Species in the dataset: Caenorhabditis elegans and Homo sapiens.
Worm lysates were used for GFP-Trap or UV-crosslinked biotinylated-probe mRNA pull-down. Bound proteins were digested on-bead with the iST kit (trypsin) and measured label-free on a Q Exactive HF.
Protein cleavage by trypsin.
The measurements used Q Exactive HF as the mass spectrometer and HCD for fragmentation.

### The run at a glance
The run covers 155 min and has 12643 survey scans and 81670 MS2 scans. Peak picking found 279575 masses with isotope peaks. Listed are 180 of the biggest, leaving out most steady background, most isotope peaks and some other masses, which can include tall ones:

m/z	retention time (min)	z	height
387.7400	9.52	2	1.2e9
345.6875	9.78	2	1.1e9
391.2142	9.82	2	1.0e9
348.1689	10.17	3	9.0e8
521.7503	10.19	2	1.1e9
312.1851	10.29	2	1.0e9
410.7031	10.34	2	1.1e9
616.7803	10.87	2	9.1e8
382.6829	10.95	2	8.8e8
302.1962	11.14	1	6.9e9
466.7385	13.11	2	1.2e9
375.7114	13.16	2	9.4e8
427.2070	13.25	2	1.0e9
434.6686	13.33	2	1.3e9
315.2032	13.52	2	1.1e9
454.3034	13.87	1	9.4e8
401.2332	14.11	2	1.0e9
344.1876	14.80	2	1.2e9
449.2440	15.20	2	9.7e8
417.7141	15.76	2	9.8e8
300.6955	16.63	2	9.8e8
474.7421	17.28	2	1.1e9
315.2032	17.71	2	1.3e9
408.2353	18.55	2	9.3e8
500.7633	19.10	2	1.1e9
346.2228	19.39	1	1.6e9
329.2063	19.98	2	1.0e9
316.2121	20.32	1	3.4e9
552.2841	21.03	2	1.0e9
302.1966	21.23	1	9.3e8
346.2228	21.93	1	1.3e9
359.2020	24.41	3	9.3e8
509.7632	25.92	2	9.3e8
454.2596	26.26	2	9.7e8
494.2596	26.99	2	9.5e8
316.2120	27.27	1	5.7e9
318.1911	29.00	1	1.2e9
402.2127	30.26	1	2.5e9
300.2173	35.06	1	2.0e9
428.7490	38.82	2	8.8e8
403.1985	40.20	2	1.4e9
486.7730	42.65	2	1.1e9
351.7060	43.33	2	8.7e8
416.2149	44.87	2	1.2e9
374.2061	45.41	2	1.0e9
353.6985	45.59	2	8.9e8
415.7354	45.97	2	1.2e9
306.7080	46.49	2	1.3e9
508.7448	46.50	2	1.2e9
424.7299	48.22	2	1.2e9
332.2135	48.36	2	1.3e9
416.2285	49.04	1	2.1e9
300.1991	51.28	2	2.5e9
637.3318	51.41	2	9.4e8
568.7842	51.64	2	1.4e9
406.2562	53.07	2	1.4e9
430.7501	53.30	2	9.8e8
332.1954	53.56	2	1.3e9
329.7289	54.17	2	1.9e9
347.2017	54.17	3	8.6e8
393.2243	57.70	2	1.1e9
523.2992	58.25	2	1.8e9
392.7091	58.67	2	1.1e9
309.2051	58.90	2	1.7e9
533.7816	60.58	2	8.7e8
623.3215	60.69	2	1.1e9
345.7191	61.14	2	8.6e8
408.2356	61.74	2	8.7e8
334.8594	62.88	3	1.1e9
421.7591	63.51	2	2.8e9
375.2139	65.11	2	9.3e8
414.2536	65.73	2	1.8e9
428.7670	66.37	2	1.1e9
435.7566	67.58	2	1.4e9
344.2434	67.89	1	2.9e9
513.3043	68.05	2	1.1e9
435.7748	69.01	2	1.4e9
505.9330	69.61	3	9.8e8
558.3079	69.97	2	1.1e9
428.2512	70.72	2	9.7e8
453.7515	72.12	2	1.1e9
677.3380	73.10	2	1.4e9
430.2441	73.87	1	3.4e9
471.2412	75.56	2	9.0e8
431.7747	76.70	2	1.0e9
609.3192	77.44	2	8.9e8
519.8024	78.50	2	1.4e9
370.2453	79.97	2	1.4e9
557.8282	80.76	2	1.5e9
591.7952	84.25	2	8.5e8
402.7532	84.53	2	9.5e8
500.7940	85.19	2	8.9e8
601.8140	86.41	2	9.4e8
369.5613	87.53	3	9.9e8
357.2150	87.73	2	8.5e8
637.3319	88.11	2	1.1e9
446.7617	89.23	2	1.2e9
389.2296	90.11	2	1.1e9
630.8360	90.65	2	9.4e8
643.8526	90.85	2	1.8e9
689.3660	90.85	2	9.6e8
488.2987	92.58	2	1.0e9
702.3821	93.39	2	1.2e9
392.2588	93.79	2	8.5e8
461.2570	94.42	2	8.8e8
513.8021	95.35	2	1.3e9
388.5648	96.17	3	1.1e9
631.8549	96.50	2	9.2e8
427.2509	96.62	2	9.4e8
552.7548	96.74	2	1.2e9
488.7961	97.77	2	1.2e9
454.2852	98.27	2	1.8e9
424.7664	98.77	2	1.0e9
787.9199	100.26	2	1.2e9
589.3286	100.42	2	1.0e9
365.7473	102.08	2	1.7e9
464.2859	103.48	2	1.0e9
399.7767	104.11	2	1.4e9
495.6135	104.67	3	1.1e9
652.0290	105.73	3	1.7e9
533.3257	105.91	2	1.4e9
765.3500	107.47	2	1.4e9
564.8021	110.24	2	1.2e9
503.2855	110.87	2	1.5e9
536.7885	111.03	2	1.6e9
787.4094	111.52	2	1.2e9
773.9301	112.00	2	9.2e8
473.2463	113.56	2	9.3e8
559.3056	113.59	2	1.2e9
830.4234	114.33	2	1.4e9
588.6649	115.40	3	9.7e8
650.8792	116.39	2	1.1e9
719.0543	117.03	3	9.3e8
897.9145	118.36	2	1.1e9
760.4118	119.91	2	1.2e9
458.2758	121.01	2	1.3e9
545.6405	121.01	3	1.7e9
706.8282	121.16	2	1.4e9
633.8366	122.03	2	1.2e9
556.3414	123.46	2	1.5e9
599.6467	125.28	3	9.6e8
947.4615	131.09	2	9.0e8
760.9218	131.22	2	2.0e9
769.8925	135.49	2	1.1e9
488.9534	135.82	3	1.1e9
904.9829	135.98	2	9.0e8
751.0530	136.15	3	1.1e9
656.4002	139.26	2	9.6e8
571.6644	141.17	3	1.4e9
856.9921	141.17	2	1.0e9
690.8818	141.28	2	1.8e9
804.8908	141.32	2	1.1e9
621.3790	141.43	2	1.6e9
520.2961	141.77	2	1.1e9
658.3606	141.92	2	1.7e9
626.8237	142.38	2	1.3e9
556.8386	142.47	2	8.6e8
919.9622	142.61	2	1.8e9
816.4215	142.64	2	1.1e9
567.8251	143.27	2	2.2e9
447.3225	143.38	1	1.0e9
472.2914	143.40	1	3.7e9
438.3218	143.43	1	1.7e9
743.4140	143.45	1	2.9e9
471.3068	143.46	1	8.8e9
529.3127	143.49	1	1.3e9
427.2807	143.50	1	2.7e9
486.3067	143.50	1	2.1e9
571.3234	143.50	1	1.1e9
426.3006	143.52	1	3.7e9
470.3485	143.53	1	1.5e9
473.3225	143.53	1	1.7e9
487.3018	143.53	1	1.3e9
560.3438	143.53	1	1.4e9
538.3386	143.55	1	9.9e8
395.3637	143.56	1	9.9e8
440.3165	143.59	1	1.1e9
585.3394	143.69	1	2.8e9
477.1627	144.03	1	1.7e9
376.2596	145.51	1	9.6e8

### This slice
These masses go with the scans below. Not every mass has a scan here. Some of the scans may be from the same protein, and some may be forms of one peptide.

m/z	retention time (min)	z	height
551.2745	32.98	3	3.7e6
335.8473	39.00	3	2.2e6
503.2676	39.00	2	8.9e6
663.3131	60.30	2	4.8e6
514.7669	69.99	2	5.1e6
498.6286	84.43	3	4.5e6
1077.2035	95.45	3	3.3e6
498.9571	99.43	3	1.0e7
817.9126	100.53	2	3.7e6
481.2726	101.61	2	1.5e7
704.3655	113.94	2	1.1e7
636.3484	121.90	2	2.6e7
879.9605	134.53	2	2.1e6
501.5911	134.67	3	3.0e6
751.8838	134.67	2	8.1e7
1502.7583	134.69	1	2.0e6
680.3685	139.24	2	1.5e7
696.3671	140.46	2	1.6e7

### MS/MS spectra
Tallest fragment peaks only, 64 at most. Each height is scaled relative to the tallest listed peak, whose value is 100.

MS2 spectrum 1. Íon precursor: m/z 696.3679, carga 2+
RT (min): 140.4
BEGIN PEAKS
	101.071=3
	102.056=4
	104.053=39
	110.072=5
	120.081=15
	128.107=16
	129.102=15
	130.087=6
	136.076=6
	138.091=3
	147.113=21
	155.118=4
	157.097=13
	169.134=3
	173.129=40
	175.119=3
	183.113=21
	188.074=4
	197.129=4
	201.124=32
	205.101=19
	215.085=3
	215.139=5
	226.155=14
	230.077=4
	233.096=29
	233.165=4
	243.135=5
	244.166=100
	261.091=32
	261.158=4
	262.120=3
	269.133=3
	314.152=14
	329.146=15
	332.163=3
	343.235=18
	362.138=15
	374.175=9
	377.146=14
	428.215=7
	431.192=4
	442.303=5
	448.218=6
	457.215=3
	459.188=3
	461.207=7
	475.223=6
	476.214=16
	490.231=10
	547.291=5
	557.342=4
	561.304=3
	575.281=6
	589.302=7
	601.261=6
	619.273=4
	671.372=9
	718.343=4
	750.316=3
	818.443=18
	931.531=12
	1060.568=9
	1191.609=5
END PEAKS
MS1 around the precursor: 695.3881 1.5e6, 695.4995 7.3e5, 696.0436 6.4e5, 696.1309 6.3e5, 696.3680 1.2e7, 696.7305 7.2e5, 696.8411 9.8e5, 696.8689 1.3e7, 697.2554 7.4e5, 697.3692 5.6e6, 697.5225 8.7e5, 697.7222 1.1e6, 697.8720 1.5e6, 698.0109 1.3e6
Best match: VTMELFNDVVPK
How sure: confident
Peak assignments: 102.056 [immonium E] | 104.053 [immonium M] | 120.081 [immonium F] | 129.102 [y1-H2O] | 130.087 [y1-NH3] | 147.113 [y1] | 169.134 [int. VP-CO] | 173.129 [a2] | 183.113 [b2-H2O] | 197.129 [int. VP] | 201.124 [b2] | 205.101 [int. TM-CO] | 215.085 [int. TM-H2O] | 215.139 [int. EL-CO] | 226.155 [y2-H2O] | 230.077 [int. ND] | 233.096 [int. TM] | 233.165 [int. LF-CO] | 243.135 [int. EL] | 244.166 [y2] | 261.091 [int. ME] | 261.158 [int. LF] | 262.120 [int. FN] | 314.152 [b3-H2O] | 329.146 [int. NDV] | 332.163 [b3] | 343.235 [y3] | 362.138 [int. TME] | 374.175 [int. MEL] | 377.146 [int. FND] | 428.215 [int. NDVV] | 442.303 [y4] | 461.207 [b4] | 475.223 [int. TMEL] | 476.214 [int. FNDV] | 490.231 [int. LFND] | 671.372 [y6] | 818.443 [y7] | 931.531 [y8] | 1060.568 [y9] | 1191.609 [y10]

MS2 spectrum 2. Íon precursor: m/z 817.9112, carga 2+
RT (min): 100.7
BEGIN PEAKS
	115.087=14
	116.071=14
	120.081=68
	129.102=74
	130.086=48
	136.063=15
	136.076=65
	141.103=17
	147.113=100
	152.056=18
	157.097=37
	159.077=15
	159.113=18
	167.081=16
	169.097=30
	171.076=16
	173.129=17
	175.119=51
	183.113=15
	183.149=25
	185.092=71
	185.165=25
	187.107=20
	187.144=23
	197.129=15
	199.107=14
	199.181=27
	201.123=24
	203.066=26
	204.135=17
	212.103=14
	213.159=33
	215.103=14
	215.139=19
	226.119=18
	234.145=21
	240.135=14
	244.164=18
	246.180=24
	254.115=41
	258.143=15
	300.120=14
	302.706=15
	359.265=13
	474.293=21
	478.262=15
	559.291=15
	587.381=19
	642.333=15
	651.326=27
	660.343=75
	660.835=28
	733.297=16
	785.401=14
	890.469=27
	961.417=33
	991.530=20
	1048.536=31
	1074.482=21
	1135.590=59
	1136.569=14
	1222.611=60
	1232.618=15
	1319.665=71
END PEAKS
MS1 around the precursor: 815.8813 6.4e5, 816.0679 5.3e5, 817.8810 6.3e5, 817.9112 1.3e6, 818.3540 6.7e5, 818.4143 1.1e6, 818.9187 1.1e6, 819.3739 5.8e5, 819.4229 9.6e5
Best match: SDIPSSGTSTDLDLVK
How sure: confident
Peak assignments: 129.102 [y1-H2O] | 130.086 [y1-NH3] | 147.113 [y1] | 203.066 [b2] | 246.180 [y2] | 359.265 [y3] | 474.293 [y4] | 559.291 [y11-H2O++] | 587.381 [y5] | 651.326 [y13-H2O++] | 660.343 [y13++] | 890.469 [y8] | 991.530 [y9] | 1048.536 [y10] | 1135.590 [y11] | 1222.611 [y12] | 1319.665 [y13]

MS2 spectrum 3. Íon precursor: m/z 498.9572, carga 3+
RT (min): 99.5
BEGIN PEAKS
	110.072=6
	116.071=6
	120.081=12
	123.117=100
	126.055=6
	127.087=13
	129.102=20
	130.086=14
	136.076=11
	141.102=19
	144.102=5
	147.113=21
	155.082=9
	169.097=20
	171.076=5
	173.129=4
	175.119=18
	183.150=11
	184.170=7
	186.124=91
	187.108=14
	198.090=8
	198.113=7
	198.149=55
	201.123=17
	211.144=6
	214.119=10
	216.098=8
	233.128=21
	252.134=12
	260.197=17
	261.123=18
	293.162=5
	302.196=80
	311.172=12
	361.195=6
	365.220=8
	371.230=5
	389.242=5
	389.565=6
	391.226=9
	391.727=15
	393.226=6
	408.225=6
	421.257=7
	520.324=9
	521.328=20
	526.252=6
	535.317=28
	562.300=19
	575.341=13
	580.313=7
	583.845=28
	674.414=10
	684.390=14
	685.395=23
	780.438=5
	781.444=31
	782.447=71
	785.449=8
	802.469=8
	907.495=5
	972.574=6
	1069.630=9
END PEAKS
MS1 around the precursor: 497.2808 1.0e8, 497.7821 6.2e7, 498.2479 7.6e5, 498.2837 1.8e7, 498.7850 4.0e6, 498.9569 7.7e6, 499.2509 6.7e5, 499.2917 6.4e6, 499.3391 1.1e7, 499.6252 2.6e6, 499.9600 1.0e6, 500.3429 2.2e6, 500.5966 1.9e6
Best match: QSLPPGIQVK(+58.01)ELK
How sure: likely
Peak assignments: 129.102 [y1-H2O] | 130.086 [y1-NH3] | 147.113 [y1] | 198.090 [b2-H2O] | 216.098 [b2] | 252.134 [int. PPG] | 260.197 [y2] | 311.172 [b3-H2O] | 365.220 [int. LPPG] | 371.230 [y3-H2O] | 389.242 [y3] | 389.565 [y10+++] | 393.226 [y6-NH3++] | 408.225 [b4-H2O] | 535.317 [y9++] | 562.300 [b6-H2O] | 575.341 [y4] | 580.313 [b6] | 583.845 [y10++] | 674.414 [y5] | 785.449 [y6-NH3] | 802.469 [y6] | 972.574 [y8] | 1069.630 [y9]

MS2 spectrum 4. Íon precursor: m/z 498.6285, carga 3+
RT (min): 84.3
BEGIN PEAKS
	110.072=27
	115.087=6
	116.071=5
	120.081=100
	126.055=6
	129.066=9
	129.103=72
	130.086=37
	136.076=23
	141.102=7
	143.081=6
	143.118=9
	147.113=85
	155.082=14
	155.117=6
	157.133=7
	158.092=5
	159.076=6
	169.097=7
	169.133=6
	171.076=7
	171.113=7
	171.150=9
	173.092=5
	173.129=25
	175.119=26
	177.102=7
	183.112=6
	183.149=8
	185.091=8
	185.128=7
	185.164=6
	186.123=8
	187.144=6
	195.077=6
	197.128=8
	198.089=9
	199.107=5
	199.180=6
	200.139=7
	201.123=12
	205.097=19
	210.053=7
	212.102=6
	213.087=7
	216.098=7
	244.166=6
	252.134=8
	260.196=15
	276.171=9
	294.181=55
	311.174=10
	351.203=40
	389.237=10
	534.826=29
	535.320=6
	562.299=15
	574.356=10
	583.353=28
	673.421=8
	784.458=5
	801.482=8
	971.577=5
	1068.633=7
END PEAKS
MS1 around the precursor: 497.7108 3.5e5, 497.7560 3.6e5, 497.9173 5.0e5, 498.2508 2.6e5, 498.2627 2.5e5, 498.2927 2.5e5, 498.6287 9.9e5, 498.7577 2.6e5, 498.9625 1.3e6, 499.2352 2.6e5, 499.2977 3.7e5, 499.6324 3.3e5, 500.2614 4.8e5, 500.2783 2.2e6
Best match: QSLPPGIQVK(+57.02)ELK
How sure: likely
Peak assignments: 129.103 [y1-H2O] | 130.086 [y1-NH3] | 147.113 [y1] | 198.089 [b2-H2O] | 216.098 [b2] | 252.134 [int. PPG] | 260.196 [y2] | 311.174 [b3-H2O] | 389.237 [y3] | 534.826 [y9++] | 562.299 [b6-H2O] | 574.356 [y4] | 583.353 [y10++] | 673.421 [y5] | 784.458 [y6-NH3] | 801.482 [y6] | 971.577 [y8] | 1068.633 [y9]

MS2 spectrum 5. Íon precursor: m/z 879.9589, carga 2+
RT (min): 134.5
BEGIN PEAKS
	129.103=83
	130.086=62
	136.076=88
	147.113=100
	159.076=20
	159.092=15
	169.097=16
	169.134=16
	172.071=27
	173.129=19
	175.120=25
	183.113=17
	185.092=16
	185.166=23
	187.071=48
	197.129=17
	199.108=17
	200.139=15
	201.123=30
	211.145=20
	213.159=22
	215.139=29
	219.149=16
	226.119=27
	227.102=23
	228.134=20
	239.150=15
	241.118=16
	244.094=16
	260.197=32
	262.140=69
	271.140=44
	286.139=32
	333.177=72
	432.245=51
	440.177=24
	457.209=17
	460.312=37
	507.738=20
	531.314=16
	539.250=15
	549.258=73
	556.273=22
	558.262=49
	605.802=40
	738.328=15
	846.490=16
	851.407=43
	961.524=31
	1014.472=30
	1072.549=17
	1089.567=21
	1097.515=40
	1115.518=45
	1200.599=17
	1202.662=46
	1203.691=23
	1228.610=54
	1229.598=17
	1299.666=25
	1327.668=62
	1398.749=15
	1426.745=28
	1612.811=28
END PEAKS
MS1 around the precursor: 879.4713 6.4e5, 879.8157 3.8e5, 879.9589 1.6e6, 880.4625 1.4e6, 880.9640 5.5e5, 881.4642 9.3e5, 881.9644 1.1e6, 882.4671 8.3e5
Best match: none found

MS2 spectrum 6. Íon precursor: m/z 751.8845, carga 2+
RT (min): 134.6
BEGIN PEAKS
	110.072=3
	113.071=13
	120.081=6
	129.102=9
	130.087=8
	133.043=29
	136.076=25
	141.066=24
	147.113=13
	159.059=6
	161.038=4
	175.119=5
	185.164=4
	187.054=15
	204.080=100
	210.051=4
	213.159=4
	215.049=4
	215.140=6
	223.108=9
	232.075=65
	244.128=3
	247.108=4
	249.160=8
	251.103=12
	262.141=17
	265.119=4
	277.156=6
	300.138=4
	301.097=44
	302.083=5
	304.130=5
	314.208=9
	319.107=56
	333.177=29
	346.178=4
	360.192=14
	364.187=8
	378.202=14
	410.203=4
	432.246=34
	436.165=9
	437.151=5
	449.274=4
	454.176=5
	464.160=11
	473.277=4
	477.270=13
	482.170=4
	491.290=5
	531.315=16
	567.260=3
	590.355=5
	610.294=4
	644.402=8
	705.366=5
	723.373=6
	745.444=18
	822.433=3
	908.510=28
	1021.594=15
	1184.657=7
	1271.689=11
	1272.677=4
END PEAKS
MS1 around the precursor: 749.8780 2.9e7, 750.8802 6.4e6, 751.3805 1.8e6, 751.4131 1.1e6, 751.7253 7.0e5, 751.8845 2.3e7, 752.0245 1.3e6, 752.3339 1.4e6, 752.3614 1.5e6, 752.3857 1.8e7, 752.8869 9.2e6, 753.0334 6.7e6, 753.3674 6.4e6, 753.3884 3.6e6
Best match: C(+57.02)ASYLYTLVVADK
How sure: confident
Peak assignments: 129.102 [y1-H2O] | 130.087 [y1-NH3] | 133.043 [a1] | 136.076 [immonium Y] | 147.113 [y1] | 185.164 [int. LV-CO] | 204.080 [a2] | 213.159 [int. LV] | 215.140 [int. TL] | 223.108 [int. SY-CO] | 232.075 [b2] | 244.128 [y2-H2O] | 247.108 [int. YT-H2O] | 249.160 [int. YL-CO] | 251.103 [int. SY] | 262.141 [y2] | 265.119 [int. YT] | 277.156 [int. YL] | 301.097 [b3-H2O] | 314.208 [int. TLV] | 319.107 [b3] | 333.177 [y3] | 346.178 [int. SYL-H2O] | 360.192 [int. LYT-H2O] | 364.187 [int. SYL] | 378.202 [int. LYT] | 432.246 [y4] | 454.176 [a4] | 464.160 [b4-H2O] | 477.270 [int. YTLV] | 482.170 [b4] | 491.290 [int. LYTL] | 531.315 [y5] | 644.402 [y6] | 745.444 [y7] | 908.510 [y8] | 1021.594 [y9] | 1184.657 [y10] | 1271.689 [y11]

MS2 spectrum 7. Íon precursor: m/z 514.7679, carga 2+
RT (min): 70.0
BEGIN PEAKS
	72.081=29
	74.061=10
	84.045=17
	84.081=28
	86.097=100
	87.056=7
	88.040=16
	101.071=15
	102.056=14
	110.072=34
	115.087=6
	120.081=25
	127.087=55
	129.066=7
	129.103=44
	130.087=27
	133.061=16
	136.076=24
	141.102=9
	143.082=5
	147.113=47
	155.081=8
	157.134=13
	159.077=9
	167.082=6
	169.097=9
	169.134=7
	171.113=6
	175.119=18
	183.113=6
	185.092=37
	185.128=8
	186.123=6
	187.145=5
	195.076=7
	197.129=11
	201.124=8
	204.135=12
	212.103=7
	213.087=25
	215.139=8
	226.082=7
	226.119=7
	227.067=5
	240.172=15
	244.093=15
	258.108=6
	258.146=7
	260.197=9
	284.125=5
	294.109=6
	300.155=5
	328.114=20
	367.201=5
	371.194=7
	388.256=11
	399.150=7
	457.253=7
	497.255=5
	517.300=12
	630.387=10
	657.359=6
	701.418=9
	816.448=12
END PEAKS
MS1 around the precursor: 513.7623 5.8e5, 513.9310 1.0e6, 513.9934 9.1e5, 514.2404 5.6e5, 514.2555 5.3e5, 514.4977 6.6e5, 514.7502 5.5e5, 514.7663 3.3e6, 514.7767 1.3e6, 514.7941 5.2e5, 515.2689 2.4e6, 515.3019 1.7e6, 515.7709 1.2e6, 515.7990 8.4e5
Best match: DPDAIEGAIK
How sure: confident
Peak assignments: 84.045 [immonium E-H2O] | 84.081 [immonium K-NH3] | 86.097 [immonium L/I] | 88.040 [a1] | 102.056 [immonium E] | 129.103 [y1-H2O] | 130.087 [y1-NH3] | 147.113 [y1] | 185.092 [a2] | 195.076 [b2-H2O] | 213.087 [b2] | 258.108 [int. EGA] | 260.197 [y2] | 284.125 [int. PDA] | 300.155 [int. DAI] | 328.114 [b3] | 371.194 [int. AIEG] | 388.256 [y4] | 399.150 [b4] | 457.253 [y9++] | 517.300 [y5] | 630.387 [y6] | 701.418 [y7] | 816.448 [y8]

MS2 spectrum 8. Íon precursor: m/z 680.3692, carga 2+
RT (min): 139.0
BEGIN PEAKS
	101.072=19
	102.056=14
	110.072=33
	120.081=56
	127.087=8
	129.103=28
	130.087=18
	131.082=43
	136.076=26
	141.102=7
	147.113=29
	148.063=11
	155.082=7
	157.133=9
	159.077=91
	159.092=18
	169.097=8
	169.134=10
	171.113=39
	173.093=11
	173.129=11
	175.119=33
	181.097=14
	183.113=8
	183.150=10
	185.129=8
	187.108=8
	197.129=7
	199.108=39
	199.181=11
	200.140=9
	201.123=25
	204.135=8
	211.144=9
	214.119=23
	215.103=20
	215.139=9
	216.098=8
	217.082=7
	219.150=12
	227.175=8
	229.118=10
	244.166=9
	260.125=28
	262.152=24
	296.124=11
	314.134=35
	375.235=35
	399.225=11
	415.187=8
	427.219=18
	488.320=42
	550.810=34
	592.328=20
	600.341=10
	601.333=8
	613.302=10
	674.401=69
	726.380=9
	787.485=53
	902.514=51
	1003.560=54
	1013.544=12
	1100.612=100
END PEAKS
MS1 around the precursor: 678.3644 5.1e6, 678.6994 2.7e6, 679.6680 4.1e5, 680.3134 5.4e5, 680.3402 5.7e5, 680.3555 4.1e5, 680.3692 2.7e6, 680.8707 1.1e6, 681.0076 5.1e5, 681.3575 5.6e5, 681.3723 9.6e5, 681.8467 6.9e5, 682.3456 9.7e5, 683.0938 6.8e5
Best match: SATPTDLWILSR
How sure: confident
Peak assignments: 131.082 [a2] | 155.082 [int. AT-H2O] | 159.077 [b2] | 159.092 [immonium W] | 171.113 [int. TP-CO] | 173.093 [int. AT] | 173.129 [int. LS-CO] | 175.119 [y1] | 181.097 [int. TP-H2O] | 183.113 [int. LS-H2O] | 199.108 [int. TP] | 199.181 [int. IL-CO] | 201.123 [int. LS] | 217.082 [int. TD] | 227.175 [int. IL] | 229.118 [int. DL] | 260.125 [b3] | 262.152 [y2] | 296.124 [int. PTD-H2O] | 314.134 [int. PTD] | 375.235 [y3] | 427.219 [int. PTDL] | 488.320 [y4] | 550.810 [y9++] | 592.328 [y10-H2O++] | 601.333 [y10++] | 613.302 [int. PTDLW] | 674.401 [y5] | 726.380 [int. PTDLWI] | 787.485 [y6] | 902.514 [y7] | 1003.560 [y8] | 1100.612 [y9]

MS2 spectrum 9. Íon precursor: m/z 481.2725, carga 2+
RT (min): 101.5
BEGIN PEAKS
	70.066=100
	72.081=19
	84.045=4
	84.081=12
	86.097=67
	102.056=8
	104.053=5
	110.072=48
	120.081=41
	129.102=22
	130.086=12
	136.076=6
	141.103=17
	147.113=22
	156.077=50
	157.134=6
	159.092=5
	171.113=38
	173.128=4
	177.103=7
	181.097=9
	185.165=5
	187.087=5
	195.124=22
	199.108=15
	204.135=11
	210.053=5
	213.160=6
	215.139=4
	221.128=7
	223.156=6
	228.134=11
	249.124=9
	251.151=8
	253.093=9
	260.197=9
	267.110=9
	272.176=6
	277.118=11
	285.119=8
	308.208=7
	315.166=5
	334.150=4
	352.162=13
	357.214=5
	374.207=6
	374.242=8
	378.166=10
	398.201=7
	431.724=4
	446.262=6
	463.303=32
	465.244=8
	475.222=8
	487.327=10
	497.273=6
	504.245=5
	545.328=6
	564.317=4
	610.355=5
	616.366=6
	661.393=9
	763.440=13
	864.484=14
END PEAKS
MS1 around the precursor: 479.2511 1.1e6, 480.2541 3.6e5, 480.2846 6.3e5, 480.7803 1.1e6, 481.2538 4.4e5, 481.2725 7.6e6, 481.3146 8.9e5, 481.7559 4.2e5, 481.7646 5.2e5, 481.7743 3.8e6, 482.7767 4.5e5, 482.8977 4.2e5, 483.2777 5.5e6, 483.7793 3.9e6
Best match: PTFEINLK
How sure: confident
Peak assignments: 70.066 [immonium P] | 84.045 [immonium E-H2O] | 84.081 [immonium K-NH3] | 86.097 [immonium L/I] | 102.056 [immonium E] | 120.081 [immonium F] | 129.102 [y1-H2O] | 130.086 [y1-NH3] | 147.113 [y1] | 171.113 [a2] | 181.097 [b2-H2O] | 199.108 [b2] | 221.128 [int. TF-CO] | 228.134 [int. IN] | 249.124 [int. TF] | 260.197 [y2] | 277.118 [int. FE] | 357.214 [y3-NH3] | 374.242 [y3] | 378.166 [int. TFE] | 475.222 [b4] | 487.327 [y4] | 504.245 [int. FEIN] | 616.366 [y5] | 763.440 [y6] | 864.484 [y7]

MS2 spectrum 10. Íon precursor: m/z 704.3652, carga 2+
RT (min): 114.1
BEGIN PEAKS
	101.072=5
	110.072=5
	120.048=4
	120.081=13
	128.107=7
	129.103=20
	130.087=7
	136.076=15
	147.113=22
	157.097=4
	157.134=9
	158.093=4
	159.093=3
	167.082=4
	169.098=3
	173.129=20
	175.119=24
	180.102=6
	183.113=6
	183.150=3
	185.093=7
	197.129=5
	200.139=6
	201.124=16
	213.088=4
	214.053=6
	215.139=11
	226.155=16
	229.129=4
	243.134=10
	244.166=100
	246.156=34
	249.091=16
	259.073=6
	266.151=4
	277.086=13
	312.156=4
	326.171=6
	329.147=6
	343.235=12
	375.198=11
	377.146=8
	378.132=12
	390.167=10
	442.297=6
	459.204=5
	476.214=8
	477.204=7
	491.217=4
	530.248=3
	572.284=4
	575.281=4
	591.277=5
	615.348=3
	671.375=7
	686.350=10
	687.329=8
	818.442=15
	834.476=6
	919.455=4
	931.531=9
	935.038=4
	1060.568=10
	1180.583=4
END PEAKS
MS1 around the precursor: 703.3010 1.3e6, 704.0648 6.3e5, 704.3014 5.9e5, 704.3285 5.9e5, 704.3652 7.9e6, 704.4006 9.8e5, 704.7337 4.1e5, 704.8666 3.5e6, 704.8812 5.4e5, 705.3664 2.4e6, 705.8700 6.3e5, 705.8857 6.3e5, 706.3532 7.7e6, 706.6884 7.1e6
Compared with scan 1, this peptide measures about 15.99 Da heavier. Recurring here: scan 1's b2, y1, y2, y3, y6, y7, y8 and y9. Moved by the same mass: scan 1's b4 to 477.204.
Best match: VTM(+15.99)ELFNDVVPK
How sure: confident
Peak assignments: 120.081 [immonium F] | 129.103 [y1-H2O] | 130.087 [y1-NH3] | 147.113 [y1] | 173.129 [a2] | 183.113 [b2-H2O] | 201.124 [b2] | 226.155 [y2-H2O] | 244.166 [y2] | 329.147 [int. NDV] | 343.235 [y3] | 377.146 [int. FND] | 378.132 [int. TM(+15.99)E] | 390.167 [int. M(+15.99)EL] | 476.214 [int. FNDV] | 477.204 [b4] | 491.217 [int. TM(+15.99)EL] | 671.375 [y6] | 818.442 [y7] | 931.531 [y8] | 1060.568 [y9]

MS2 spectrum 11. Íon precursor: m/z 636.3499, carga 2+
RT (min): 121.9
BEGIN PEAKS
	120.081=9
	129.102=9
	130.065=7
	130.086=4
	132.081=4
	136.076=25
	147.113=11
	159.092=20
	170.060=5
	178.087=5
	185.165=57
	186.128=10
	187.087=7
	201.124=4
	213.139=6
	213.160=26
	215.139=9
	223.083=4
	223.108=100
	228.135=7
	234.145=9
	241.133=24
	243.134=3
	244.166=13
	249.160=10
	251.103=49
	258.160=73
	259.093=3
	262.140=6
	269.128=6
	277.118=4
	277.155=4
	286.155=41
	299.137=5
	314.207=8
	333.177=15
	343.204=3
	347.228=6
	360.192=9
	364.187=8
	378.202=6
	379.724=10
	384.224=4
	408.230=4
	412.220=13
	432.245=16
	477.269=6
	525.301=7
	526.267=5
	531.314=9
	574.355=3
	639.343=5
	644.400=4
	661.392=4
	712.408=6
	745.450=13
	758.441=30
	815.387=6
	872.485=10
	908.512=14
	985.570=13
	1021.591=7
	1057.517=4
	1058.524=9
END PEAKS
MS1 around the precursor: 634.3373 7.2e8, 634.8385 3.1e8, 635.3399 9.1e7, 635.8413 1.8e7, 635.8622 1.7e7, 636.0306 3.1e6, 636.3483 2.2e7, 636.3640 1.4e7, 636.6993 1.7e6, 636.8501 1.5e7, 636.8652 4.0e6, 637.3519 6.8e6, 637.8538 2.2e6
Compared with scan 6, the neutral mass is about 231.07 Da lighter. Recurring here: that scan's y2, y3, y4, y5, y6, y7, y8 and y9. Shifted by that mass: that scan's b4 to 251.103 (b2 here).
Best match: SYLYTLVVADK
How sure: confident
Peak assignments: 129.102 [y1-H2O] | 130.086 [y1-NH3] | 136.076 [immonium Y] | 147.113 [y1] | 223.108 [a2] | 251.103 [b2] | 262.140 [y2] | 314.207 [int. TLV] | 333.177 [y3] | 360.192 [int. LYT-H2O] | 364.187 [b3] | 378.202 [int. LYT] | 432.245 [y4] | 477.269 [int. YTLV] | 531.314 [y5] | 644.400 [y6] | 745.450 [y7] | 908.512 [y8] | 1021.591 [y9]

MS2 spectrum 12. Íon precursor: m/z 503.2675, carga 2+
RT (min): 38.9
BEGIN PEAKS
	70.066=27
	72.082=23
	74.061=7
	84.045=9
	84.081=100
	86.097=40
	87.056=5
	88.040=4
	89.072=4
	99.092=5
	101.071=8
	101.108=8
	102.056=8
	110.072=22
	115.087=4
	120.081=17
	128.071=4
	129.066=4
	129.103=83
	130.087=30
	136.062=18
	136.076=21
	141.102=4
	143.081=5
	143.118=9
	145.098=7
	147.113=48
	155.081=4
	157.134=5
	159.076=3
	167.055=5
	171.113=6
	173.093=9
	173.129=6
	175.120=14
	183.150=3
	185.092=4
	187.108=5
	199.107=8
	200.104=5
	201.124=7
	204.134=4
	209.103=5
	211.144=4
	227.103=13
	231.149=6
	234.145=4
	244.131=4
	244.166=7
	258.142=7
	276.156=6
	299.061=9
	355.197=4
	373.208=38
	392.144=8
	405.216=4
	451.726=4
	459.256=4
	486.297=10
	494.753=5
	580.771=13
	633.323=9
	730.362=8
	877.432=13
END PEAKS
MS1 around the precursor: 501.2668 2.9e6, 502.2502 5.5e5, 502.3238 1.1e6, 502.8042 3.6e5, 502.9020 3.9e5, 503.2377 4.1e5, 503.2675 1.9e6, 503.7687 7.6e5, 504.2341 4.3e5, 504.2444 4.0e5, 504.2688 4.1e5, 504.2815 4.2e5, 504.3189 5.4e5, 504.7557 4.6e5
Best match: KFEDLPEK
How sure: confident
Peak assignments: 70.066 [immonium P] | 84.045 [immonium E-H2O] | 84.081 [immonium K-NH3] | 86.097 [immonium L/I] | 88.040 [immonium D] | 101.108 [a1] | 102.056 [immonium E] | 120.081 [immonium F] | 129.103 [y1-H2O] | 130.087 [y1-NH3] | 147.113 [y1] | 258.142 [y2-H2O] | 276.156 [y2] | 355.197 [y3-H2O] | 373.208 [y3] | 392.144 [int. FED] | 405.216 [b3] | 486.297 [y4] | 494.753 [p-NH3++] | 633.323 [b5] | 730.362 [y6] | 877.432 [y7]

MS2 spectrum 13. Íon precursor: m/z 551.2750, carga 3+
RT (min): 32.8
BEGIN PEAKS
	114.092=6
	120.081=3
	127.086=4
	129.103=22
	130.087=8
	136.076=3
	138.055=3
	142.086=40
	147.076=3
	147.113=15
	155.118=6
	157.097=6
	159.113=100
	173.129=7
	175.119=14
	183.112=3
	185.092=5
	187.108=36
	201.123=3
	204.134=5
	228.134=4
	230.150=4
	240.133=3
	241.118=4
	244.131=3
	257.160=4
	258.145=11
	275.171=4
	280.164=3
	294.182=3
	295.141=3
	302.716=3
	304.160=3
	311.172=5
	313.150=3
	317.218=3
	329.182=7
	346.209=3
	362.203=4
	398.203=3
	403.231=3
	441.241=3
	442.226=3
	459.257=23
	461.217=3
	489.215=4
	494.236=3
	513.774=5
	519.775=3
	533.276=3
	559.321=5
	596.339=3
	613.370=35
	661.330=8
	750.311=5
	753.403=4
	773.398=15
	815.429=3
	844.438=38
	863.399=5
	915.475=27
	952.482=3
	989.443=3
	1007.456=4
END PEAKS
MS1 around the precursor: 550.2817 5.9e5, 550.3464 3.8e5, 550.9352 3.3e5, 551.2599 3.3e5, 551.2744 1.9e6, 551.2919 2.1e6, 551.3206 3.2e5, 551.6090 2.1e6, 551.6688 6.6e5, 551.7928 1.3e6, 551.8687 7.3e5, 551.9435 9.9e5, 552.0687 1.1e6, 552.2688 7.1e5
Best match: SVGSPSNAHNEIPSQK
How sure: confident
Peak assignments: 129.103 [y1-H2O] | 130.087 [y1-NH3] | 147.113 [y1] | 159.113 [a2] | 187.108 [b2] | 244.131 [b3] | 257.160 [y2-H2O] | 258.145 [y2-NH3] | 275.171 [y2] | 313.150 [b4-H2O] | 362.203 [y3] | 441.241 [y4-H2O] | 442.226 [y4-NH3] | 459.257 [y4] | 494.236 [int. HNEI] | 661.330 [y12++] | 815.429 [y7] | 952.482 [y8]

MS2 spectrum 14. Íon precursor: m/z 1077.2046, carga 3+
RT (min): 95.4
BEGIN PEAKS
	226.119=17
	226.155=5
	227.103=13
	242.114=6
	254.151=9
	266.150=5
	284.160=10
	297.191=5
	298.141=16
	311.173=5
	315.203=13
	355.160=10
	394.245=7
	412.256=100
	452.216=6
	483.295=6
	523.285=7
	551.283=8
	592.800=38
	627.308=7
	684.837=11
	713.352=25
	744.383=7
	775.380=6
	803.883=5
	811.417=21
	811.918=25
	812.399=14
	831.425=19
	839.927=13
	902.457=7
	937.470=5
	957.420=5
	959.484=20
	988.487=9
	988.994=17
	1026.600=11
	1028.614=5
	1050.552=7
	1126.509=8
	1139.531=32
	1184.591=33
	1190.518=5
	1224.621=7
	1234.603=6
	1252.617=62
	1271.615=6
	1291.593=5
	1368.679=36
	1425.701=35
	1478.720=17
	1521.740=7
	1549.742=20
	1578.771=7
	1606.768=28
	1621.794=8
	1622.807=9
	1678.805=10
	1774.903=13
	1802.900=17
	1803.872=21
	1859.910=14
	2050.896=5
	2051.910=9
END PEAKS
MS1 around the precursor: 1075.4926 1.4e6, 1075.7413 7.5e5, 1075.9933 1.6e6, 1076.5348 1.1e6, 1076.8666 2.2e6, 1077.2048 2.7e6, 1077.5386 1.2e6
Best match: SDIGPARDPTELPEAGPVGPSPQGASSSSAPPAK isolated at M+2
How sure: confident
Peak assignments: 226.119 [int. PQ] | 227.103 [int. PE] | 242.114 [int. GPS] | 254.151 [int. GPV] | 266.150 [int. APP] | 297.191 [y3-H2O] | 298.141 [b3-H2O] | 311.173 [int. GPVG] | 315.203 [y3] | 355.160 [b4-H2O] | 394.245 [y4-H2O] | 412.256 [y4] | 452.216 [b5-H2O] | 483.295 [y5] | 551.283 [int. PEAGPV] | 592.800 [y13++] | 627.308 [y14-H2O++] | 684.837 [y15++] | 713.352 [y16++] | 744.383 [y8] | 775.380 [b15++] | 803.883 [b16++] | 811.417 [y18++] | 811.918 [y18++ 13C] | 812.399 [b8] | 831.425 [y9] | 839.927 [y19++] | 902.457 [y10] | 959.484 [y11] | 988.487 [y22++] | 988.994 [y22++ 13C] | 1139.531 [b11] | 1184.591 [y13] | 1224.621 [a12] | 1234.603 [b12-H2O] | 1252.617 [b12] | 1271.615 [y14] | 1368.679 [y15] | 1425.701 [y16] | 1478.720 [b14] | 1549.742 [b15] | 1578.771 [a16] | 1606.768 [b16] | 1621.794 [y18] | 1622.807 [y18 13C] | 1774.903 [a18] | 1802.900 [b18] | 1859.910 [b19]

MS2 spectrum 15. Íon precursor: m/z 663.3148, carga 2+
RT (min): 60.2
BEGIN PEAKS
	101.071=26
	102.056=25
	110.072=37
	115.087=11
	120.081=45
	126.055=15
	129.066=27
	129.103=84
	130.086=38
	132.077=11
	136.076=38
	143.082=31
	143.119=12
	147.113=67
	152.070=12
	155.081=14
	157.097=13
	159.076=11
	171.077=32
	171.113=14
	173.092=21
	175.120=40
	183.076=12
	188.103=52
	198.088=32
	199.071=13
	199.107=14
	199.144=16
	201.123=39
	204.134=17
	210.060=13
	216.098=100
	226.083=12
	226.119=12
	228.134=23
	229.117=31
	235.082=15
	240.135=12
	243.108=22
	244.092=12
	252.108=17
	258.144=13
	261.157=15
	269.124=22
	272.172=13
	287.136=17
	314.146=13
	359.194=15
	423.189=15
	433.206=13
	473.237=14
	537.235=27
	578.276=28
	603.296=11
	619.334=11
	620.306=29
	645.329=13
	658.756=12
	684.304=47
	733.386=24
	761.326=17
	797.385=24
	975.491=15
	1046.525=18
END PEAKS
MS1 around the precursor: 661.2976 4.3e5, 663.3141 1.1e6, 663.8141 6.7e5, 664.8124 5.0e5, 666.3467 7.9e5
Best match: NTANQLFNM(+15.99)EK
How sure: confident
Peak assignments: 101.071 [immonium Q] | 102.056 [immonium E] | 120.081 [immonium F] | 129.103 [y1-H2O] | 130.086 [y1-NH3] | 147.113 [y1] | 188.103 [a2] | 198.088 [b2-H2O] | 199.071 [b2-NH3] | 216.098 [b2] | 258.144 [y2-H2O] | 269.124 [b3-H2O] | 287.136 [b3] | 314.146 [int. ANQ] | 359.194 [y3-CH4SO] | 423.189 [y3] | 473.237 [y4-CH4SO] | 537.235 [y4] | 620.306 [y5-CH4SO] | 684.304 [y5] | 733.386 [y6-CH4SO] | 797.385 [y6] | 975.491 [y8-CH4SO] | 1046.525 [y9-CH4SO]

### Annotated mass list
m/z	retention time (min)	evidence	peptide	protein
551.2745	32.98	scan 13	SVGSPSNAHNEIPSQK	gldi-5
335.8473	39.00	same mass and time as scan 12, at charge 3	KFEDLPEK	adss-1
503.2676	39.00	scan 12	KFEDLPEK	adss-1
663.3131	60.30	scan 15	NTANQLFNM(+15.99)EK	gldi-5
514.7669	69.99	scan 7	DPDAIEGAIK	ugt-48
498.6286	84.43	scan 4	QSLPPGIQVK(+57.02)ELK (uncertain)	rpl-38, if the peptide is right
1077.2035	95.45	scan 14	SDIGPARDPTELPEAGPVGPSPQGASSSSAPPAK isolated at M+2	prp-6
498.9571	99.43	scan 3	QSLPPGIQVK(+58.01)ELK (uncertain)	rpl-38, if the peptide is right
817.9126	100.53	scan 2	SDIPSSGTSTDLDLVK	prp-6
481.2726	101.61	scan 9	PTFEINLK	glp-4
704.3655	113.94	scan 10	VTM(+15.99)ELFNDVVPK	cyn-1
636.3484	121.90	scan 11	SYLYTLVVADK	rpl-38
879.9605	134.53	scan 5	unknown	-
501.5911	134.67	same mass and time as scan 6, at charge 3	C(+57.02)ASYLYTLVVADK	rpl-38
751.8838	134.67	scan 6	C(+57.02)ASYLYTLVVADK	rpl-38
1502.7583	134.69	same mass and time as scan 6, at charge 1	C(+57.02)ASYLYTLVVADK	rpl-38
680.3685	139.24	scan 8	SATPTDLWILSR	glp-4
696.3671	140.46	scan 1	VTMELFNDVVPK	cyn-1

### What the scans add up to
- Scans 2 and 14: 2 peptides of Pre-mRNA-processing factor 6 (prp-6, Q9GRZ2). These scans cover residues 41-74 and 253-268 of its 968 residues.
- Scans 6 and 11: 2 peptides of Large ribosomal subunit protein eL38 (rpl-38, O17570). These scans cover residues 38-50 of its 70 residues. Scans 3 and 4 may belong here too.
- Scans 8 and 9: 2 peptides of Valine--tRNA ligase (glp-4, Q9U1Q4). These scans cover residues 752-771 of its 1050 residues.
- Scans 13 and 15: 2 peptides of Chondroitin proteoglycan 4 domain-containing protein (gldi-5, Q17966). These scans cover residues 161-171 and 262-277 of its 397 residues.